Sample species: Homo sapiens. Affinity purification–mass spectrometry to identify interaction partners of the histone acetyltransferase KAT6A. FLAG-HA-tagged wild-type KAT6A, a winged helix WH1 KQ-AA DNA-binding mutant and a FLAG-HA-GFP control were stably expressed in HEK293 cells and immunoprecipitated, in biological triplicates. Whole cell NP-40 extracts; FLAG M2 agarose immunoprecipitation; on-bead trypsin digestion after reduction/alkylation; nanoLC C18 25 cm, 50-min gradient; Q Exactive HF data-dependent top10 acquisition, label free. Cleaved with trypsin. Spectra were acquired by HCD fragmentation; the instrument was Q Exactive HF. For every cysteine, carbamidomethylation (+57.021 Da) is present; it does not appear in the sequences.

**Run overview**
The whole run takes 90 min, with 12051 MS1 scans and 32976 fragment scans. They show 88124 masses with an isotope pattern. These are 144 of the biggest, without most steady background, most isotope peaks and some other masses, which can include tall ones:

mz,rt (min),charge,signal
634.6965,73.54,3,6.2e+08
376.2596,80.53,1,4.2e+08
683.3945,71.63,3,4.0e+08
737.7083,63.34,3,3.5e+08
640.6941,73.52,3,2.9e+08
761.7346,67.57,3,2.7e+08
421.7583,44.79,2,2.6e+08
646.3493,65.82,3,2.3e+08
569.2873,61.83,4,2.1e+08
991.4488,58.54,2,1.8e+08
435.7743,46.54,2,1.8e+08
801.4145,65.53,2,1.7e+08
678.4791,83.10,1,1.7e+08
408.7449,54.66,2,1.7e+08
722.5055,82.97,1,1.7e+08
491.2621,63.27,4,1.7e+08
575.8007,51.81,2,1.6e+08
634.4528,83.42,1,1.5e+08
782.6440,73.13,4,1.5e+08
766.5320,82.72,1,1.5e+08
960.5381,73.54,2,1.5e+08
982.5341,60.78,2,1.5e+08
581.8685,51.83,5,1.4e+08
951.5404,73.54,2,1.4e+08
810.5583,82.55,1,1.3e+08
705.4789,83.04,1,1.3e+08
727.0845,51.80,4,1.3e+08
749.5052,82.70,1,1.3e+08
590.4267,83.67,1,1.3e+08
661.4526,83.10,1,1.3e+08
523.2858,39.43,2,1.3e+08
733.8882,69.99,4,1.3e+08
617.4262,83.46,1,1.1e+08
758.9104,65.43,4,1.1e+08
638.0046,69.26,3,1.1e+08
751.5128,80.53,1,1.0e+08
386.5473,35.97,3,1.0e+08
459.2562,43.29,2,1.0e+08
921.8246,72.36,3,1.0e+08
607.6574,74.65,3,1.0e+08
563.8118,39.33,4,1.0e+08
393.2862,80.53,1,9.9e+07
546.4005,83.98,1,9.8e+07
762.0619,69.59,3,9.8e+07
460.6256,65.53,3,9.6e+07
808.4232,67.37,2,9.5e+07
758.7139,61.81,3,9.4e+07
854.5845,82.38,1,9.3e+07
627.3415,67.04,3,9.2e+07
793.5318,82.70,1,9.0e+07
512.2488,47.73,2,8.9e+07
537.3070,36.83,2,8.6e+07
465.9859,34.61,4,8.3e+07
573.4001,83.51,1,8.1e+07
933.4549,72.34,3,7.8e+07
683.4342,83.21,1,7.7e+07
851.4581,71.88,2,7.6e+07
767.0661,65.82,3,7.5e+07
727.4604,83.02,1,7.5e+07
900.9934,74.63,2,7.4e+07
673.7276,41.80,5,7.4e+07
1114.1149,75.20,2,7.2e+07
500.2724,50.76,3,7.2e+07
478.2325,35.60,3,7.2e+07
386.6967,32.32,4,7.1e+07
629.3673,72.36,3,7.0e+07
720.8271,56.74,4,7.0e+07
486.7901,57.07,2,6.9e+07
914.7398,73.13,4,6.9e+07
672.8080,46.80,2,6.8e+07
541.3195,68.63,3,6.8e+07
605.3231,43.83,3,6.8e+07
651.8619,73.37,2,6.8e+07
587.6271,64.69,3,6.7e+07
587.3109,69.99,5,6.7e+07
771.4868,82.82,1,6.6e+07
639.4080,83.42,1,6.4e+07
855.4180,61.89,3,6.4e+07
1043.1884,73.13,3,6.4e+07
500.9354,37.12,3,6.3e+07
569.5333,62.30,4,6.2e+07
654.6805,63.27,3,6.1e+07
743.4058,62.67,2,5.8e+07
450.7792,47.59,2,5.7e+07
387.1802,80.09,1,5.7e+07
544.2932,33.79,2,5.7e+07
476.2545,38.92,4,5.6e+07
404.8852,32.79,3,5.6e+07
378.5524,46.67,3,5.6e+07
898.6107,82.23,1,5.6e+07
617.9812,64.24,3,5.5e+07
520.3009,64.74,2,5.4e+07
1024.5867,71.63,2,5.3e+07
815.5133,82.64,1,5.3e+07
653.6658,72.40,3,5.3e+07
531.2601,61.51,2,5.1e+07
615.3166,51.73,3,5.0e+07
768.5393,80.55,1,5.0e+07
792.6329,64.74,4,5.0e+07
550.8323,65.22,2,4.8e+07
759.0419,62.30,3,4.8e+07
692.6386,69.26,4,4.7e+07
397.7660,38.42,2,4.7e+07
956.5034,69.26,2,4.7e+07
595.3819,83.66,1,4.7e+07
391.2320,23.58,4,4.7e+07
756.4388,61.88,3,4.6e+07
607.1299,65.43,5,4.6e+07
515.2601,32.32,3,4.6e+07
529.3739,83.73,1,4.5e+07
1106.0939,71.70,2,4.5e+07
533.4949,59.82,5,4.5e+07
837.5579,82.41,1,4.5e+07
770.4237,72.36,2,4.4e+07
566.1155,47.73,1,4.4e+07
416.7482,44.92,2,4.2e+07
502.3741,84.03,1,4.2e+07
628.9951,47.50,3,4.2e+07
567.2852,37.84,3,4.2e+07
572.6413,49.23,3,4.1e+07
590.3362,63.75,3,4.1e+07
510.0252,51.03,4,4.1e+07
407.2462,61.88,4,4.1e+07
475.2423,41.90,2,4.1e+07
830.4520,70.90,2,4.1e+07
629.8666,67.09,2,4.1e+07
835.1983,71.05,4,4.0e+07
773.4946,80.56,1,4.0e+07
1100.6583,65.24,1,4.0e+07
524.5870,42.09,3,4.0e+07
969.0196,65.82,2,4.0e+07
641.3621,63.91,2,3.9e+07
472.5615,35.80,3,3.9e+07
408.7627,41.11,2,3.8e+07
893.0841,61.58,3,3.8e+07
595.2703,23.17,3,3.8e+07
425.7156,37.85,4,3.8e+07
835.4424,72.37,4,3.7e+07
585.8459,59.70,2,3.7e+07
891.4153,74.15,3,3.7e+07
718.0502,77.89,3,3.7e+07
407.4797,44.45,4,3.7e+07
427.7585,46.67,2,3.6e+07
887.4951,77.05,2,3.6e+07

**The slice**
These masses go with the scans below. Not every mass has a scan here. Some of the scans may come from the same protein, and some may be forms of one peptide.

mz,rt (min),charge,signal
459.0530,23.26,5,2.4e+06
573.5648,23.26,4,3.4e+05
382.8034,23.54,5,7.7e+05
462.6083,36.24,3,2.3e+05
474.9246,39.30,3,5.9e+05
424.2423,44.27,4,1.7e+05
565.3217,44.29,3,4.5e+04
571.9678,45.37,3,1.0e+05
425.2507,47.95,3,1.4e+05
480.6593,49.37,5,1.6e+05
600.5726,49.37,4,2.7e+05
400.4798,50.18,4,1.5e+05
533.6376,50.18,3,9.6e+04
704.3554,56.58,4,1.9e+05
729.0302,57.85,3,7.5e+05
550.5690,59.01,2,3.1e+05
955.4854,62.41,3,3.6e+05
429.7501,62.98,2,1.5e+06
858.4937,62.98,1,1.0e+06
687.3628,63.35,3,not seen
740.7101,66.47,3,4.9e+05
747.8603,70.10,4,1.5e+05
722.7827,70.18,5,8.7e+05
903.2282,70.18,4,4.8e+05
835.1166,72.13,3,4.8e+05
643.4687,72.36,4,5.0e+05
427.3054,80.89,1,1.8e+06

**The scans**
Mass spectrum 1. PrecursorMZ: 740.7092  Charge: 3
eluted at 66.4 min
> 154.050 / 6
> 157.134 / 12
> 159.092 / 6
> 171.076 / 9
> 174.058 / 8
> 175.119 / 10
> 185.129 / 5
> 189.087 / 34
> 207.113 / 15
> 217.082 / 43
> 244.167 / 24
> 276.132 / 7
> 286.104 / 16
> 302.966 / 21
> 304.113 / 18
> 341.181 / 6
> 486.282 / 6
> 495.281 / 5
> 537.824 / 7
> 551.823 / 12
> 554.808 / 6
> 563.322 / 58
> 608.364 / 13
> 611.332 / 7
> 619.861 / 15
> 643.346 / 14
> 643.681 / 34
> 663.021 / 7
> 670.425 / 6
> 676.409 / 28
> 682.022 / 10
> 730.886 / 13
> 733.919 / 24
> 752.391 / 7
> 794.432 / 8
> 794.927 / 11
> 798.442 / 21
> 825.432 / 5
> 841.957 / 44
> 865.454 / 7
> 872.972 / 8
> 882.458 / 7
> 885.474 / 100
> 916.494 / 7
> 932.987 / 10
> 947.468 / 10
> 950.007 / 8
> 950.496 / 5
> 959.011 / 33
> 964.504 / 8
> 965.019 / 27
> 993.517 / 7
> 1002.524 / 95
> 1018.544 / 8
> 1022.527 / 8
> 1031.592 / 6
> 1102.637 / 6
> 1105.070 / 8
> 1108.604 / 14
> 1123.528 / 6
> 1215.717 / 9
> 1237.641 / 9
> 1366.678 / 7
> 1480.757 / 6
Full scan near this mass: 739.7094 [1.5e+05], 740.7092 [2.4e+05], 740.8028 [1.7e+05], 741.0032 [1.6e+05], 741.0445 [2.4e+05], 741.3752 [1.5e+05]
Top candidate: SESFSSEDLIPSRDLATLPR - confident, 99%
Assigned peaks:
int(LA-CO) 157.134
y1 175.119
int(LA) 185.129
a2 189.087
b2 217.082
b3-H2O 286.104
b3 304.113
y10-NH3++ 554.808
y10++ 563.322
y11++ 619.861
y6 670.425
y12++ 676.409
y13++ 733.919
y14++ 798.442
y15++ 841.957
y16++ 885.474
y17-H2O++ 950.007
y17-NH3++ 950.496
y17++ 959.011
y18-H2O++ 993.517
y18++ 1002.524
y10-NH3 1108.604

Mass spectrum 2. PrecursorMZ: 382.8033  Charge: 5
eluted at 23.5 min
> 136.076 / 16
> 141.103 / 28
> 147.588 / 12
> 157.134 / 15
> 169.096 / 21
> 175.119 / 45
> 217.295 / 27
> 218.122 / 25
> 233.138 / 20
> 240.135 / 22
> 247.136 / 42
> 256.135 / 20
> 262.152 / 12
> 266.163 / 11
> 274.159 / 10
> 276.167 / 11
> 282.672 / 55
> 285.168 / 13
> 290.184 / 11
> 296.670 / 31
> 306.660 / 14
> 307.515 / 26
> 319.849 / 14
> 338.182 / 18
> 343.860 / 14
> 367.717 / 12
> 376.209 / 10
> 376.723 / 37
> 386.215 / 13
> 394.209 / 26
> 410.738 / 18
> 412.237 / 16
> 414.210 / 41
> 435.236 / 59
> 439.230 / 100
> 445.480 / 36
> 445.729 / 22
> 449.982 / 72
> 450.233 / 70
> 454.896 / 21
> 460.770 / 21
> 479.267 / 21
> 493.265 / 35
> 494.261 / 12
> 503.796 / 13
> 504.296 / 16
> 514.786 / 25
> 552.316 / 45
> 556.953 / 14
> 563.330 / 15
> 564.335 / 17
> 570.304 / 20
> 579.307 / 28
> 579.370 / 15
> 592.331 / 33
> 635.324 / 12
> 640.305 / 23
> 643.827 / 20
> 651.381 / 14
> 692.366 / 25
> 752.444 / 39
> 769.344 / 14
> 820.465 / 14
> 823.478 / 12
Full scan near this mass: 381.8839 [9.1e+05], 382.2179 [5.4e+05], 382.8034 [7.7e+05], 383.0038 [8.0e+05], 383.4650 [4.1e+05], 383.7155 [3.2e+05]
Top candidate: IGAREPEEAHKEKPYR - confident, 99%
Assigned peaks:
imm(Y) 136.076
y1 175.119
y3++ 218.122
y6+++ 274.159
int(GAR) 285.168
y7+++ 319.849
y2 338.182
y6++ 410.738
int(GARE) 414.210
y3 435.236
y7++ 479.267
y8++ 514.786
y13+++ 556.953
y4 563.330
y9-H2O++ 570.304
y9++ 579.307
y10++ 643.827
y5 692.366
y6 820.465
Probable co-eluting peptide: HRAQVIYTR (3+, m/z 381.88): y2 276.167, y3 439.230, b4 493.265, y4 552.316, b5 592.331, y5 651.381

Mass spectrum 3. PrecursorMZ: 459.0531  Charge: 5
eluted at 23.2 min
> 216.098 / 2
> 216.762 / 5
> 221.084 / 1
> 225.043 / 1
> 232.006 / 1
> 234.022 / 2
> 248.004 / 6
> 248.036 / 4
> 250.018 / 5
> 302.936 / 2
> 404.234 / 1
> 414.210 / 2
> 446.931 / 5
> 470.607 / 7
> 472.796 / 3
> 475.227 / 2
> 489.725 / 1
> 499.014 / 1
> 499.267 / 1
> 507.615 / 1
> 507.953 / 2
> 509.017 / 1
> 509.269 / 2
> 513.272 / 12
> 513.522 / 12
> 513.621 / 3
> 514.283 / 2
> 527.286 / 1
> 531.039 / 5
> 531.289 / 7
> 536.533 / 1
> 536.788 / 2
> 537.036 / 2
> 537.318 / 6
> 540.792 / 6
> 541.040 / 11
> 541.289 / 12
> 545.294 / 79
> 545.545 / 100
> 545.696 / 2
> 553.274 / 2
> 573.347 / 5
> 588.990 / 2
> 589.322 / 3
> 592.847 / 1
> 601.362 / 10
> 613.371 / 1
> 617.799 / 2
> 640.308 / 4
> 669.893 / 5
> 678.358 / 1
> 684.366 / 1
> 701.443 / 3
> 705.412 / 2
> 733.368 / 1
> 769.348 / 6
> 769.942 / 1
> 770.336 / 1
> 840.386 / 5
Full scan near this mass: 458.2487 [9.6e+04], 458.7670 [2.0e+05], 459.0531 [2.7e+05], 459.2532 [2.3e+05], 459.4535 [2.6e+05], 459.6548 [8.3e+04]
Compared with scan 2, the neutral mass is about 381.25 Da heavier. Shifted by that mass, divided by the ion's charge: scan 2's y6++ to 601.362 (y9++ here), y7++ to 669.893 (y10++ here), y7+++ to 446.931 (y10+++ here), y8++ to 705.412 (y11++ here), y9++ to 769.942 (y12++ here).
Top candidate: IGAREPEEAHKEKPYRRPK - fairly confident, 90%
Assigned peaks:
y10+++ 446.931
y11+++ 470.607
y7++ 472.796
y12+++ 513.621
b5 527.286
y8++ 537.318
y14+++ 588.990
y14+++ 13C 589.322
y9-NH3++ 592.847
y9++ 601.362
y10++ 669.893
y11++ 705.412
y12++ 769.942

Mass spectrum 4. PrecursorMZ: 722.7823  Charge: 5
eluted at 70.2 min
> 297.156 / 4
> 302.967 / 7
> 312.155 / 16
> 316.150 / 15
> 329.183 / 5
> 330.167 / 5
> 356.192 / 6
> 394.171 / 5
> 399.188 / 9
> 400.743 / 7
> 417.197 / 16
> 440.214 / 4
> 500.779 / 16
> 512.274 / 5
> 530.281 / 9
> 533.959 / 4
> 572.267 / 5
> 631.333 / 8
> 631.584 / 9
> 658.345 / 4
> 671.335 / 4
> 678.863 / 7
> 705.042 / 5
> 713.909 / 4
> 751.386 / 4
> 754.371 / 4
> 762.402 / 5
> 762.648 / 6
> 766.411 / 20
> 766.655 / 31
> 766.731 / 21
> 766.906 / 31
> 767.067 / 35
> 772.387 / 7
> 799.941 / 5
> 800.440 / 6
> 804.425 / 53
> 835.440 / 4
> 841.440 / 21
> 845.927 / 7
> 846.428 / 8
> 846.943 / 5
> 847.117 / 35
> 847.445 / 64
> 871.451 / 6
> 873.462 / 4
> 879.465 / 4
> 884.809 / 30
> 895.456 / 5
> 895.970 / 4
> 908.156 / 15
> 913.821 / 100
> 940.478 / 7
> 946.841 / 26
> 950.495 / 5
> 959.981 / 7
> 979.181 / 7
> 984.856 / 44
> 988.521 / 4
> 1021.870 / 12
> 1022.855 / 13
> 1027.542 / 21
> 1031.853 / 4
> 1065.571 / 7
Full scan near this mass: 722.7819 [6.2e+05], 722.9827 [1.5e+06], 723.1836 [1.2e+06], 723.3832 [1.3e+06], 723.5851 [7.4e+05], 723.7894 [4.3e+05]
Top candidate: SLDTLQNVSLQLEGLERDNKQLDAENLELRR - fairly confident, 90%
Assigned peaks:
int(LDT-H2O) 312.155
b3 316.150
int(SLQ) 329.183
int(LDT) 330.167
int(LQN) 356.192
b4-H2O 399.188
y6++ 400.743
b4 417.197
y8++ 500.779
b5-H2O 512.274
b5 530.281
b6 658.345
y11++ 678.863
b7-H2O 754.371
y19+++ 766.731
y19+++ 13C 767.067
b7 772.387
y13++ 799.941
y13++ 13C 800.440
y20+++ 804.425
y21+++ 847.117
y21+++ 13C 847.445
b8 871.451
y22+++ 884.809
y23+++ 913.821
b9-H2O 940.478
y24+++ 946.841
y25+++ 984.856
y26+++ 1027.542

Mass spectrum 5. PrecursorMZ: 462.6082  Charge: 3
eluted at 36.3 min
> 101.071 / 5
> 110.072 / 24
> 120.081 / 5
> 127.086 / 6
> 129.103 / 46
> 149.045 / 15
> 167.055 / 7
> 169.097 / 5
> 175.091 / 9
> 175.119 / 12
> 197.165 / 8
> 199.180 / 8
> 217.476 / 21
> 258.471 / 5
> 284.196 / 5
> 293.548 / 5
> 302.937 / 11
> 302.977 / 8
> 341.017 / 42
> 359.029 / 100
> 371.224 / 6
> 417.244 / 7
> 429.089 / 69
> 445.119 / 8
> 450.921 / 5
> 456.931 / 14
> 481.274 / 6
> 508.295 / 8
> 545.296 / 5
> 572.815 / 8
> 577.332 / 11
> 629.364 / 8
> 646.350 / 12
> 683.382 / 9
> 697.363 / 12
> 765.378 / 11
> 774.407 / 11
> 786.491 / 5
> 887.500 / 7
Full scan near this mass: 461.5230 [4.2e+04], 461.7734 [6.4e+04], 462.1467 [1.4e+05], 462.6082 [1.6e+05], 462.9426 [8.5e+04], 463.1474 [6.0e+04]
Top candidate: KIEKLQTQLER - confident, 99%
Assigned peaks:
imm(Q) 101.071
y1 175.119
b3 371.224
y3 417.244
precursor-NH3+++ 456.931
y8++ 508.295
y4 545.296
y9++ 572.815
y10++ 629.364
y5 646.350
y6 774.407
y7 887.500

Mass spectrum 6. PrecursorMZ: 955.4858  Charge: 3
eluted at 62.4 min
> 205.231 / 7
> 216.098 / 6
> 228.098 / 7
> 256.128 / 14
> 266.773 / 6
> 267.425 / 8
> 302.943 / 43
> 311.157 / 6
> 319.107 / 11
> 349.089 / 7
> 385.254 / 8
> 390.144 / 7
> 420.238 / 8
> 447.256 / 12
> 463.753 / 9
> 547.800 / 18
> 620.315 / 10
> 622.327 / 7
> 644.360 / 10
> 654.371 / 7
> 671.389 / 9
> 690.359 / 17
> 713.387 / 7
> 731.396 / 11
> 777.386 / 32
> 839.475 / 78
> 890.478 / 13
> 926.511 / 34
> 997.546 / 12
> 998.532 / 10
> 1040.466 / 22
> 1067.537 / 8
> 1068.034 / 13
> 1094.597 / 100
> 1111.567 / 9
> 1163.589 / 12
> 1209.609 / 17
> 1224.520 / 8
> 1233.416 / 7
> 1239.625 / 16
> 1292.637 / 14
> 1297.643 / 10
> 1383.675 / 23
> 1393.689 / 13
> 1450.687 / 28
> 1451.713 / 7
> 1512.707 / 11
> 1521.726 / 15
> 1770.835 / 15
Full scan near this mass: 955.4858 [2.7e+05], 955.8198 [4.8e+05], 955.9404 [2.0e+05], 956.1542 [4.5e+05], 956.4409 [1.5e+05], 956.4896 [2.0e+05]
Top candidate: LKSTVDSPPWQLESSDPASPAASQPLR - confident, 99%
Assigned peaks:
int(SQ) 216.098
int(PAS) 256.128
y3 385.254
y8++ 420.238
y9++ 463.753
y11++ 547.800
b11++ 620.315
b6 644.360
y6 671.389
b7-H2O 713.387
b7 731.396
y8 839.475
y9 926.511
y10 997.546
y20++ 1067.537
y20++ 13C 1068.034
y11 1094.597
b10 1111.567
y12 1209.609
b11 1239.625
y14 1383.675
y15 1512.707
b16 1770.835

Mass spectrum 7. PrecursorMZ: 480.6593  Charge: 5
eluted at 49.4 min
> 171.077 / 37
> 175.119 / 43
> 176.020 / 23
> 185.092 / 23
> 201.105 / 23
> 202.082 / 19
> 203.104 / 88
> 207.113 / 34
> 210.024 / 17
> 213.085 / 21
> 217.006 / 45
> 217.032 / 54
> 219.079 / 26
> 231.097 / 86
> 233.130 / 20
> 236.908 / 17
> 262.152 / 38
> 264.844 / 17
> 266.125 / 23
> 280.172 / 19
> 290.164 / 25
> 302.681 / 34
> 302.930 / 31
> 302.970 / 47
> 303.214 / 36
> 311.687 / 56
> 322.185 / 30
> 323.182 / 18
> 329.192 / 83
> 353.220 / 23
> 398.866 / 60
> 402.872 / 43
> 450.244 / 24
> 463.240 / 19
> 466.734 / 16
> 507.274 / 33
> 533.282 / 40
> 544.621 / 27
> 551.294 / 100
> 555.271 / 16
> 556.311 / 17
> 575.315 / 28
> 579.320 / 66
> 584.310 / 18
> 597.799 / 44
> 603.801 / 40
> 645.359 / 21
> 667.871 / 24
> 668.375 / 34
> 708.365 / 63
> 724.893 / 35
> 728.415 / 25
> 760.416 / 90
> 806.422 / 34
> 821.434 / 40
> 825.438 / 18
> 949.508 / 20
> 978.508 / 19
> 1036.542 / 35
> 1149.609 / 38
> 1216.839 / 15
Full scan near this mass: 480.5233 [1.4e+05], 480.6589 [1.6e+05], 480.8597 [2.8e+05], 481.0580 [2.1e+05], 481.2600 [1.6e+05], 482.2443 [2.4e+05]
Top candidate: ALHQTVTEANGKLSQLEFEKR - confident, 99%
Assigned peaks:
y1 175.119
y4++ 290.164
y2 303.214
b3 322.185
b4 450.244
y13+++ 507.274
b5-H2O 533.282
b5 551.294
y9++ 575.315
y4 579.320
y11++ 667.871
y11++ 13C 668.375
y5 708.365
y12++ 724.893
y13++ 760.416
y7 949.508
y8 1036.542
y9 1149.609

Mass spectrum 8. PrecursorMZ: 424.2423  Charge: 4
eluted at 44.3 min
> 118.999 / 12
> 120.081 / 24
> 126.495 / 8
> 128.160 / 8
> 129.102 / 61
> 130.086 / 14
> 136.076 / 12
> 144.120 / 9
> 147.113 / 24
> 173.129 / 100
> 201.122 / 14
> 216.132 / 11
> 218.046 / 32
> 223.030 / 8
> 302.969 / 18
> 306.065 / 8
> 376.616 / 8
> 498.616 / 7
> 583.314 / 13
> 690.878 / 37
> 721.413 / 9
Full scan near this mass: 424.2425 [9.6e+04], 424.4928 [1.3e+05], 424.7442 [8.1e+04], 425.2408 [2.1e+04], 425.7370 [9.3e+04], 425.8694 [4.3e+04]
Top candidate: LSISKDNSKSQVFLK - fairly confident, 90%
Assigned peaks:
imm(F) 120.081
y1-H2O 129.102
y1-NH3 130.086
y1 147.113
a2 173.129
b2 201.122
int(SK) 216.132
y13+++ 498.616
y10++ 583.314
y12++ 690.878

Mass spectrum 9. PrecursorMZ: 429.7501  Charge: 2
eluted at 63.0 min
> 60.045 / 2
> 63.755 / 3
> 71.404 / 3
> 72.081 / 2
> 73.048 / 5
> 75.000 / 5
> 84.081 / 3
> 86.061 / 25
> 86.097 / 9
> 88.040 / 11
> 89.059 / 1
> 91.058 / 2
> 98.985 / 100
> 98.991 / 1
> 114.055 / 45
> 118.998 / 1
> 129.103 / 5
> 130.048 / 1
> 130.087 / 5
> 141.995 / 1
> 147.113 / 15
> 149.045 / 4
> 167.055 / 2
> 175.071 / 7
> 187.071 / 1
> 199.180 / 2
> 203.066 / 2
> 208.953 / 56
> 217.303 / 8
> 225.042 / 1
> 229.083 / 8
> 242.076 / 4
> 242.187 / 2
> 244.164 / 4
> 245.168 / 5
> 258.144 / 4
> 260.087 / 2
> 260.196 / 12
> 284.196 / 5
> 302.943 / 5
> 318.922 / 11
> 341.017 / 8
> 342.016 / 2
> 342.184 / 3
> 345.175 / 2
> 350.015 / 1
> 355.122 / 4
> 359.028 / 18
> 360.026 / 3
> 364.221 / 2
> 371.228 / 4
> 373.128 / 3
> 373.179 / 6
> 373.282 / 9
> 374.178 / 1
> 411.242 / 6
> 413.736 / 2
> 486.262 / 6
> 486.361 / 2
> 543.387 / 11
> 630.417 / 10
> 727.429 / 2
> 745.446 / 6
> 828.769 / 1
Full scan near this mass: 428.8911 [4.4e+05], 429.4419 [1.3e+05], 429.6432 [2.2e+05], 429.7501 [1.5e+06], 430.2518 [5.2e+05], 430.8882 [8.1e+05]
Top candidate: [+42.0106]-ADSGLLLK - confident, 99%
Assigned peaks:
imm(S) 60.045
imm(K-NH3) 84.081
a1 86.061
imm(L/I) 86.097
imm(D) 88.040
b1 114.055
y1-H2O 129.103
y1-NH3 130.087
y1 147.113
b2 229.083
int(DSG-H2O) 242.076
y2-H2O 242.187
int(SGL) 258.144
int(DSG) 260.087
y2 260.196
int(GLL) 284.196
b4-H2O 355.122
y7-H2O++ 364.221
int(SGLL) 371.228
y3 373.282
y4 486.361
y5 543.387
y6 630.417
y7-H2O 727.429
y7 745.446

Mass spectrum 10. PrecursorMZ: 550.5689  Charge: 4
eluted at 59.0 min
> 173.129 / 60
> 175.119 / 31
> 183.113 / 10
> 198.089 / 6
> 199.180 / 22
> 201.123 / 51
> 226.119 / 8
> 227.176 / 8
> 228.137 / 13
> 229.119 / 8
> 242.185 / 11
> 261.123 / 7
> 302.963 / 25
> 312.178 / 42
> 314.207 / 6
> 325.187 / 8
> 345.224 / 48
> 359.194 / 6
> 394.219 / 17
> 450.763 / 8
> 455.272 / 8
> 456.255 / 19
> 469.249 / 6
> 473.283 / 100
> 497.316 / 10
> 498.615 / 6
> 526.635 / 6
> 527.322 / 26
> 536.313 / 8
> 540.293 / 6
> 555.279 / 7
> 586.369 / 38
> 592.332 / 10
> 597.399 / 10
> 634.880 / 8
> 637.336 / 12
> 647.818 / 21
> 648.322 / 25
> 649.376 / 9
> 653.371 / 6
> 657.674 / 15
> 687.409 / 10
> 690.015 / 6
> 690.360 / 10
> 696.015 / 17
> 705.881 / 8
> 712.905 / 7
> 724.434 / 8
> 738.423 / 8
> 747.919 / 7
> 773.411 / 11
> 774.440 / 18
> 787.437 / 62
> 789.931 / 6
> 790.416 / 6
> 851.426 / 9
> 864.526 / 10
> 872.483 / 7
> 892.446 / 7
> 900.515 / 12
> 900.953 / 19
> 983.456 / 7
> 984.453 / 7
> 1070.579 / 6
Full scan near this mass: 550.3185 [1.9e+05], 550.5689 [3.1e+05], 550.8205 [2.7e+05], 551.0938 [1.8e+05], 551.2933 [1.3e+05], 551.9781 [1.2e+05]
Top candidate: ILKLEKENQSLQSTIQGLR isolated at M+1 - confident, 99%
Assigned peaks:
y1 175.119
a2 199.180
b2 227.176
y3 345.224
y4-H2O 455.272
y4-NH3 456.255
y4 473.283
y5 586.369
b10++ 592.332
b5 597.399
y6 687.409
b12++ 712.905
b13-NH3++ 747.919
y7 774.440

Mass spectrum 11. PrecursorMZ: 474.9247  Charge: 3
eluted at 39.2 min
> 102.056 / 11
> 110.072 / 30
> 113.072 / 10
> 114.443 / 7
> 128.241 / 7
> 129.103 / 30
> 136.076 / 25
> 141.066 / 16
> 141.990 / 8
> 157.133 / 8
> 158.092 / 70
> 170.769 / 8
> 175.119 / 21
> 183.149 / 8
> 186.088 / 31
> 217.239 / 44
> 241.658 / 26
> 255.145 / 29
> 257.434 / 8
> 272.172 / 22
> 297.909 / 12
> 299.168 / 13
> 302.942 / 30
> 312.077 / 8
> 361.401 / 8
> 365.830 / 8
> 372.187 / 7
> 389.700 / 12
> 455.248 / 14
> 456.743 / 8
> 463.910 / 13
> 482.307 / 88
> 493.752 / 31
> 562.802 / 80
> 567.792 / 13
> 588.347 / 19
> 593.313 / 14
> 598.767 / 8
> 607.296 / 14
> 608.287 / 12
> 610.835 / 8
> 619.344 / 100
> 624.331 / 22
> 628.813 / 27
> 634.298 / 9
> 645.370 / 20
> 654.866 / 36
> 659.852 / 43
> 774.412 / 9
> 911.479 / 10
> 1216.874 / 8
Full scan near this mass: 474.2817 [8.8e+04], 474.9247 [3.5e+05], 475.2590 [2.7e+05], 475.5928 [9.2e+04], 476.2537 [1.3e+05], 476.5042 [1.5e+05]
Top candidate: NALGRHEYPLPR - confident, 99%
Assigned peaks:
imm(E) 102.056
imm(H) 110.072
imm(Y) 136.076
a2 158.092
y1 175.119
b2 186.088
y4++ 241.658
y2-NH3 255.145
y2 272.172
b3 299.168
b7++ 389.700
y4 482.307
y9++ 562.802
b10-NH3++ 567.792
y10-NH3++ 610.835
y10++ 619.344
y5 645.370
y11++ 654.866
y6 774.412
y7 911.479

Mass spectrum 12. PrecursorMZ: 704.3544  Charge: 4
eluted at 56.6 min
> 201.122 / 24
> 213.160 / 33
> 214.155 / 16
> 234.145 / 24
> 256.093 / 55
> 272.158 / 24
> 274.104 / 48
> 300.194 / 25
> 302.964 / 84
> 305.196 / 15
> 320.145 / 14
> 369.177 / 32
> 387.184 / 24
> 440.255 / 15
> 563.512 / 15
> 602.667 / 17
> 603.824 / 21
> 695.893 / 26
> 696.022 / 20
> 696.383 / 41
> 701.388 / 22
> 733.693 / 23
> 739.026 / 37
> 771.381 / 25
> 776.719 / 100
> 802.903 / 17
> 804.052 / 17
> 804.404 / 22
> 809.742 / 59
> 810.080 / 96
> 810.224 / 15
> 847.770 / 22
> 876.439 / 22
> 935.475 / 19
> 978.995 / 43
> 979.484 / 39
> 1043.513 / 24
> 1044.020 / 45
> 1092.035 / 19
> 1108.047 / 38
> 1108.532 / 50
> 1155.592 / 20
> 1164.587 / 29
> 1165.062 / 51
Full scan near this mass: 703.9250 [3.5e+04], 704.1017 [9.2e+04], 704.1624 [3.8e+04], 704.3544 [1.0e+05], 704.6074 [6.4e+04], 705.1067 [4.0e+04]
Top candidate: DASLVLEESGLKCGELEKENHQLSK isolated at M+1 - fairly confident, 90%
Assigned peaks:
int(SL) 201.122
int(LV) 213.160
y2 234.145
b3-H2O 256.093
int(ASL) 272.158
b3 274.104
int(SLV) 300.194
b4-H2O 369.177
b4 387.184
y18+++ 696.022
y19+++ 739.026
y20+++ 776.719
y21+++ 809.742
y21+++ 13C 810.080
y23+++ 876.439
y16++ 935.475
y17++ 978.995
y18++ 1043.513
y18++ 13C 1044.020
y19++ 1108.047
y20++ 1164.587

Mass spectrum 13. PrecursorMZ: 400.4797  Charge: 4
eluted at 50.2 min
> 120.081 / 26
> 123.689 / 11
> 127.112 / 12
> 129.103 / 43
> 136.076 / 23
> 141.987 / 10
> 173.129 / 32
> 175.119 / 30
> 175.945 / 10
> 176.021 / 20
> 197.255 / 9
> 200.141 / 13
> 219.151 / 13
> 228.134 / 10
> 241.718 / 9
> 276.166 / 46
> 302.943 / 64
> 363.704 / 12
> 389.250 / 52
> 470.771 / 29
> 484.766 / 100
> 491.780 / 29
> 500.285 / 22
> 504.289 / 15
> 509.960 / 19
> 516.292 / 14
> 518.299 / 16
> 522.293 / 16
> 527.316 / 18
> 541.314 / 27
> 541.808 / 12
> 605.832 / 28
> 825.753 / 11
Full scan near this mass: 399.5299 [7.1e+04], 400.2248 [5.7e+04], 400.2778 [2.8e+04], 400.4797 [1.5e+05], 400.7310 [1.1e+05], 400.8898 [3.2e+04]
Top candidate: ANRVERLELELTR - confident, 99%
Assigned peaks:
y1 175.119
y2 276.166
b6++ 363.704
y3 389.250
b8++ 484.766
y4-H2O 500.285
y12+++ 509.960
y4 518.299
b9++ 541.314
b10++ 605.832

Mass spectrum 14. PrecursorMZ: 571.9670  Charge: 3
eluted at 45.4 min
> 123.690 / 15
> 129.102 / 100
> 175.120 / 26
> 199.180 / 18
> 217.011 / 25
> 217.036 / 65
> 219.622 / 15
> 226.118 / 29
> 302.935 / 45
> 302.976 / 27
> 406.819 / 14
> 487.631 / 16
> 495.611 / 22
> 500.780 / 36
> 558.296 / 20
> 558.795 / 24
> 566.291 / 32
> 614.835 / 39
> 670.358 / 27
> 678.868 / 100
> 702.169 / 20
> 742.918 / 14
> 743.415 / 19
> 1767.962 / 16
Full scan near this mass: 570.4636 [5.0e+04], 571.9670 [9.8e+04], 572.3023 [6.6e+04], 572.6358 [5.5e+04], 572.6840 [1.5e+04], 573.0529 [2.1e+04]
Top candidate: DNKQLDAENLELRR - fairly confident, 90%
Assigned peaks:
y1 175.120
y12+++ 495.611
y8++ 500.780
y9++ 558.296
y9++ 13C 558.795
precursor-NH3+++ 566.291
y10++ 614.835
y11-NH3++ 670.358
y11++ 678.868
y12++ 742.918
y12++ 13C 743.415

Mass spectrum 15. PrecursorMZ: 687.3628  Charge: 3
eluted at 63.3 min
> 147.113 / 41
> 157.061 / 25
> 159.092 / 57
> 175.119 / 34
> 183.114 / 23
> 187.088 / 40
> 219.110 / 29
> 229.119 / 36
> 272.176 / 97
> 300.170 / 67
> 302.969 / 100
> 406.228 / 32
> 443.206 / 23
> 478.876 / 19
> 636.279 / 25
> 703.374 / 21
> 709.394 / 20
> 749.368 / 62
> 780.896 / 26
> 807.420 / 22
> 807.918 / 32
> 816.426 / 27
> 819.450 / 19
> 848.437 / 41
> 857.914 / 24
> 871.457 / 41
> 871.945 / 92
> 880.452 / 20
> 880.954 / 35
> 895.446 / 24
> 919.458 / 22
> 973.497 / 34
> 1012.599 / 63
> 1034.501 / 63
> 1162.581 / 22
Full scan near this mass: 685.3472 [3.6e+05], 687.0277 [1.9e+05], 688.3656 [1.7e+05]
Top candidate: LWQQVELKDAVLDDSTAK isolated at M+1 - confident, 99%
Assigned peaks:
y1 147.113
imm(W) 159.092
int(VE) 229.119
a2 272.176
b2 300.170
y4 406.228
y6 636.279
y7 749.368
y15-H2O++ 807.420
y15-NH3++ 807.918
y15++ 816.426
y8 848.437
y16-H2O++ 871.457
y16-NH3++ 871.945
y16++ 880.452
y16++ 13C 880.954
y9 919.458
y17++ 973.497
y10 1034.501
y11 1162.581

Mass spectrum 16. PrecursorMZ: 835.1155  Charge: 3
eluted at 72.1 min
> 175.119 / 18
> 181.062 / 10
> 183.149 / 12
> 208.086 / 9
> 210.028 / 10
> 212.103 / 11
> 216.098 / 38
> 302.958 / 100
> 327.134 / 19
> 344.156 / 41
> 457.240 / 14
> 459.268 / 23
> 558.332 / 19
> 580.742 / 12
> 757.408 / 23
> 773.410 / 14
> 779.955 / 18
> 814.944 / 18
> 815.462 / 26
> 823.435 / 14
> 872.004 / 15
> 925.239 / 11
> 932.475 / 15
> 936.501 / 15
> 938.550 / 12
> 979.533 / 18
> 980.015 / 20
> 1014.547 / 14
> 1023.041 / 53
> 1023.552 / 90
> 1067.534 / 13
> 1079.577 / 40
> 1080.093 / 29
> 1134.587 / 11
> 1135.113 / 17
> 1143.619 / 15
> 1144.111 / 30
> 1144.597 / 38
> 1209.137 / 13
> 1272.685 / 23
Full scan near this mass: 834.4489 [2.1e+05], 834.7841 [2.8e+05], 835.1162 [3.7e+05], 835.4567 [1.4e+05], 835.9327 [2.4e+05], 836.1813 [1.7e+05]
Top candidate: SQQLSSELDKLSQELEKVGLNR isolated at M+2 - fairly confident, 90%
Assigned peaks:
y1 175.119
b2 216.098
b3-NH3 327.134
b3 344.156
b4 457.240
y4 459.268
y5 558.332
y14++ 814.944
y7 815.462
y17++ 979.533
y18-NH3++ 1014.547
y18++ 1023.041
y18++ 13C 1023.552
y19++ 1079.577
y20-NH3++ 1135.113
y20++ 1143.619
y20++ 13C 1144.111
y11 1272.685

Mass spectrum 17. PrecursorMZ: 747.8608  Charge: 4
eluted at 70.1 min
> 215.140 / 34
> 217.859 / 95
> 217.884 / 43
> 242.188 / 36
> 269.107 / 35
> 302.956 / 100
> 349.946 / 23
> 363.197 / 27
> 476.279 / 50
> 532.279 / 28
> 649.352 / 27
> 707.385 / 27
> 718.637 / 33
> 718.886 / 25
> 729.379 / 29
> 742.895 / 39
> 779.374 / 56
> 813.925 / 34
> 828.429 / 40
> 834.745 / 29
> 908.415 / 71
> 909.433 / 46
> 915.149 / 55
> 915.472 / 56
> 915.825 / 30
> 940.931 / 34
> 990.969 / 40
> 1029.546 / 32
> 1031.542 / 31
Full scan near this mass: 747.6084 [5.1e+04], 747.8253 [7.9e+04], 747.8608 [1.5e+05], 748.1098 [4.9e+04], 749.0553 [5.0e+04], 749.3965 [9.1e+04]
Top candidate: MHPQSLAEEEIKTEQEVVEGMDISTR isolated at M+2 - tentative, 60% / none of these - tentative, 40%
Assigned peaks:
b2 269.107
y3 363.197
y4 476.279
y7 779.374
y8 908.415
y16-NH3++ 909.433
b16++ 940.931

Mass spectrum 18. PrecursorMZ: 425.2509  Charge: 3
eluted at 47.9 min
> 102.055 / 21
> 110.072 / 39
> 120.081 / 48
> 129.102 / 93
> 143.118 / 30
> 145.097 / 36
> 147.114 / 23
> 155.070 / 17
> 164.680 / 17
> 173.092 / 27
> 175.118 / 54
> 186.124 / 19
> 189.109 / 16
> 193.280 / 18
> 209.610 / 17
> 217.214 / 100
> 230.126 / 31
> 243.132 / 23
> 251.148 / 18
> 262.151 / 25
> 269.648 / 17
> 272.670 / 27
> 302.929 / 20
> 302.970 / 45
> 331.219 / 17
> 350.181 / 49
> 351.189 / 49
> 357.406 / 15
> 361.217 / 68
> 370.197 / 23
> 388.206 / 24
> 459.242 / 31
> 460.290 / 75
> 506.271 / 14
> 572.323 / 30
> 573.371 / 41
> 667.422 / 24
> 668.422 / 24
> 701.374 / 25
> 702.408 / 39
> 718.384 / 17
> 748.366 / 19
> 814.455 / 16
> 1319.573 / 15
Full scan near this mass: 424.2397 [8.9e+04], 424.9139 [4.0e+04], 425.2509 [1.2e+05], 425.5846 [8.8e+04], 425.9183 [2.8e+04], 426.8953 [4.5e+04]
Top candidate: HIHALELVVSR - confident, 99%
Assigned peaks:
imm(E) 102.055
imm(H) 110.072
y1 175.118
b4++ 230.126
int(LE) 243.132
b2 251.148
y2 262.151
b6++ 351.189
y3 361.217
b3-H2O 370.197
b3 388.206
b4 459.242
y4 460.290
b5 572.323
y5 573.371
b6 701.374
y6 702.408
b7 814.455

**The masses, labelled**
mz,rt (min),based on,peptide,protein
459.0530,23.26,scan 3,IGAREPEEAHKEKPYRRPK,NOL9
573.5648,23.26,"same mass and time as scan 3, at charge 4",IGAREPEEAHKEKPYRRPK,NOL9
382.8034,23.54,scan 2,IGAREPEEAHKEKPYR,NOL9
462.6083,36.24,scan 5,KIEKLQTQLER,CCDC88C
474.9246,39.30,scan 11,NALGRHEYPLPR,CCDC88C
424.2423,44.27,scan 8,LSISKDNSKSQVFLK,-
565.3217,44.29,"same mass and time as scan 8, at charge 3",LSISKDNSKSQVFLK,-
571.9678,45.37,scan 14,DNKQLDAENLELRR,CCDC88C
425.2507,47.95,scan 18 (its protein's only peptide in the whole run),HIHALELVVSR,BRCA1 (rests on one peptide)
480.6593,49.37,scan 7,ALHQTVTEANGKLSQLEFEKR,CCDC88C
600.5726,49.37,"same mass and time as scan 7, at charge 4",ALHQTVTEANGKLSQLEFEKR,CCDC88C
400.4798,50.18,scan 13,ANRVERLELELTR,CCDC88C
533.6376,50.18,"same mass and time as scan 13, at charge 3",ANRVERLELELTR,CCDC88C
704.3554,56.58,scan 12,DASLVLEESGLKCGELEKENHQLSK isolated at M+1,CCDC88C
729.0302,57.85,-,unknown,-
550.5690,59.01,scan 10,ILKLEKENQSLQSTIQGLR isolated at M+1,CCDC88C
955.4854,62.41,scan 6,LKSTVDSPPWQLESSDPASPAASQPLR,CCDC88C
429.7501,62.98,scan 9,[+42.0106]-ADSGLLLK,NOL9
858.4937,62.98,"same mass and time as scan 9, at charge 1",[+42.0106]-ADSGLLLK,NOL9
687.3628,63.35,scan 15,LWQQVELKDAVLDDSTAK isolated at M+1,CCDC88C
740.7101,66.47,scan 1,SESFSSEDLIPSRDLATLPR,CCDC88C
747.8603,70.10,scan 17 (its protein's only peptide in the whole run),MHPQSLAEEEIKTEQEVVEGMDISTR isolated at M+2 (uncertain),"ZMYND8 (or a close relative), if the peptide is right (rests on one peptide)"
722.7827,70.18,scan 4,SLDTLQNVSLQLEGLERDNKQLDAENLELRR,CCDC88C
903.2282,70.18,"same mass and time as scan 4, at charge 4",SLDTLQNVSLQLEGLERDNKQLDAENLELRR,CCDC88C
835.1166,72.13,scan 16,SQQLSSELDKLSQELEKVGLNR isolated at M+2,CCDC88C
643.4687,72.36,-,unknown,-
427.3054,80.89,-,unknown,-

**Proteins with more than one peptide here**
- Scans 1, 4, 5, 6, 7, 10, 11, 12, 13, 14, 15 and 16: 12 peptides of Protein Daple (CCDC88C, Q9P219). These scans cover residues 322-334, 465-519, 594-614, 681-711, 844-861, 921-942, 1426-1452, 1599-1618 and 1626-1637 of its 2028 residues.
- Scans 2, 3 and 9: 3 peptides of Polynucleotide 5'-hydroxyl-kinase NOL9 (NOL9, Q5SY16). These scans cover residues 2-9 and 678-696 of its 702 residues.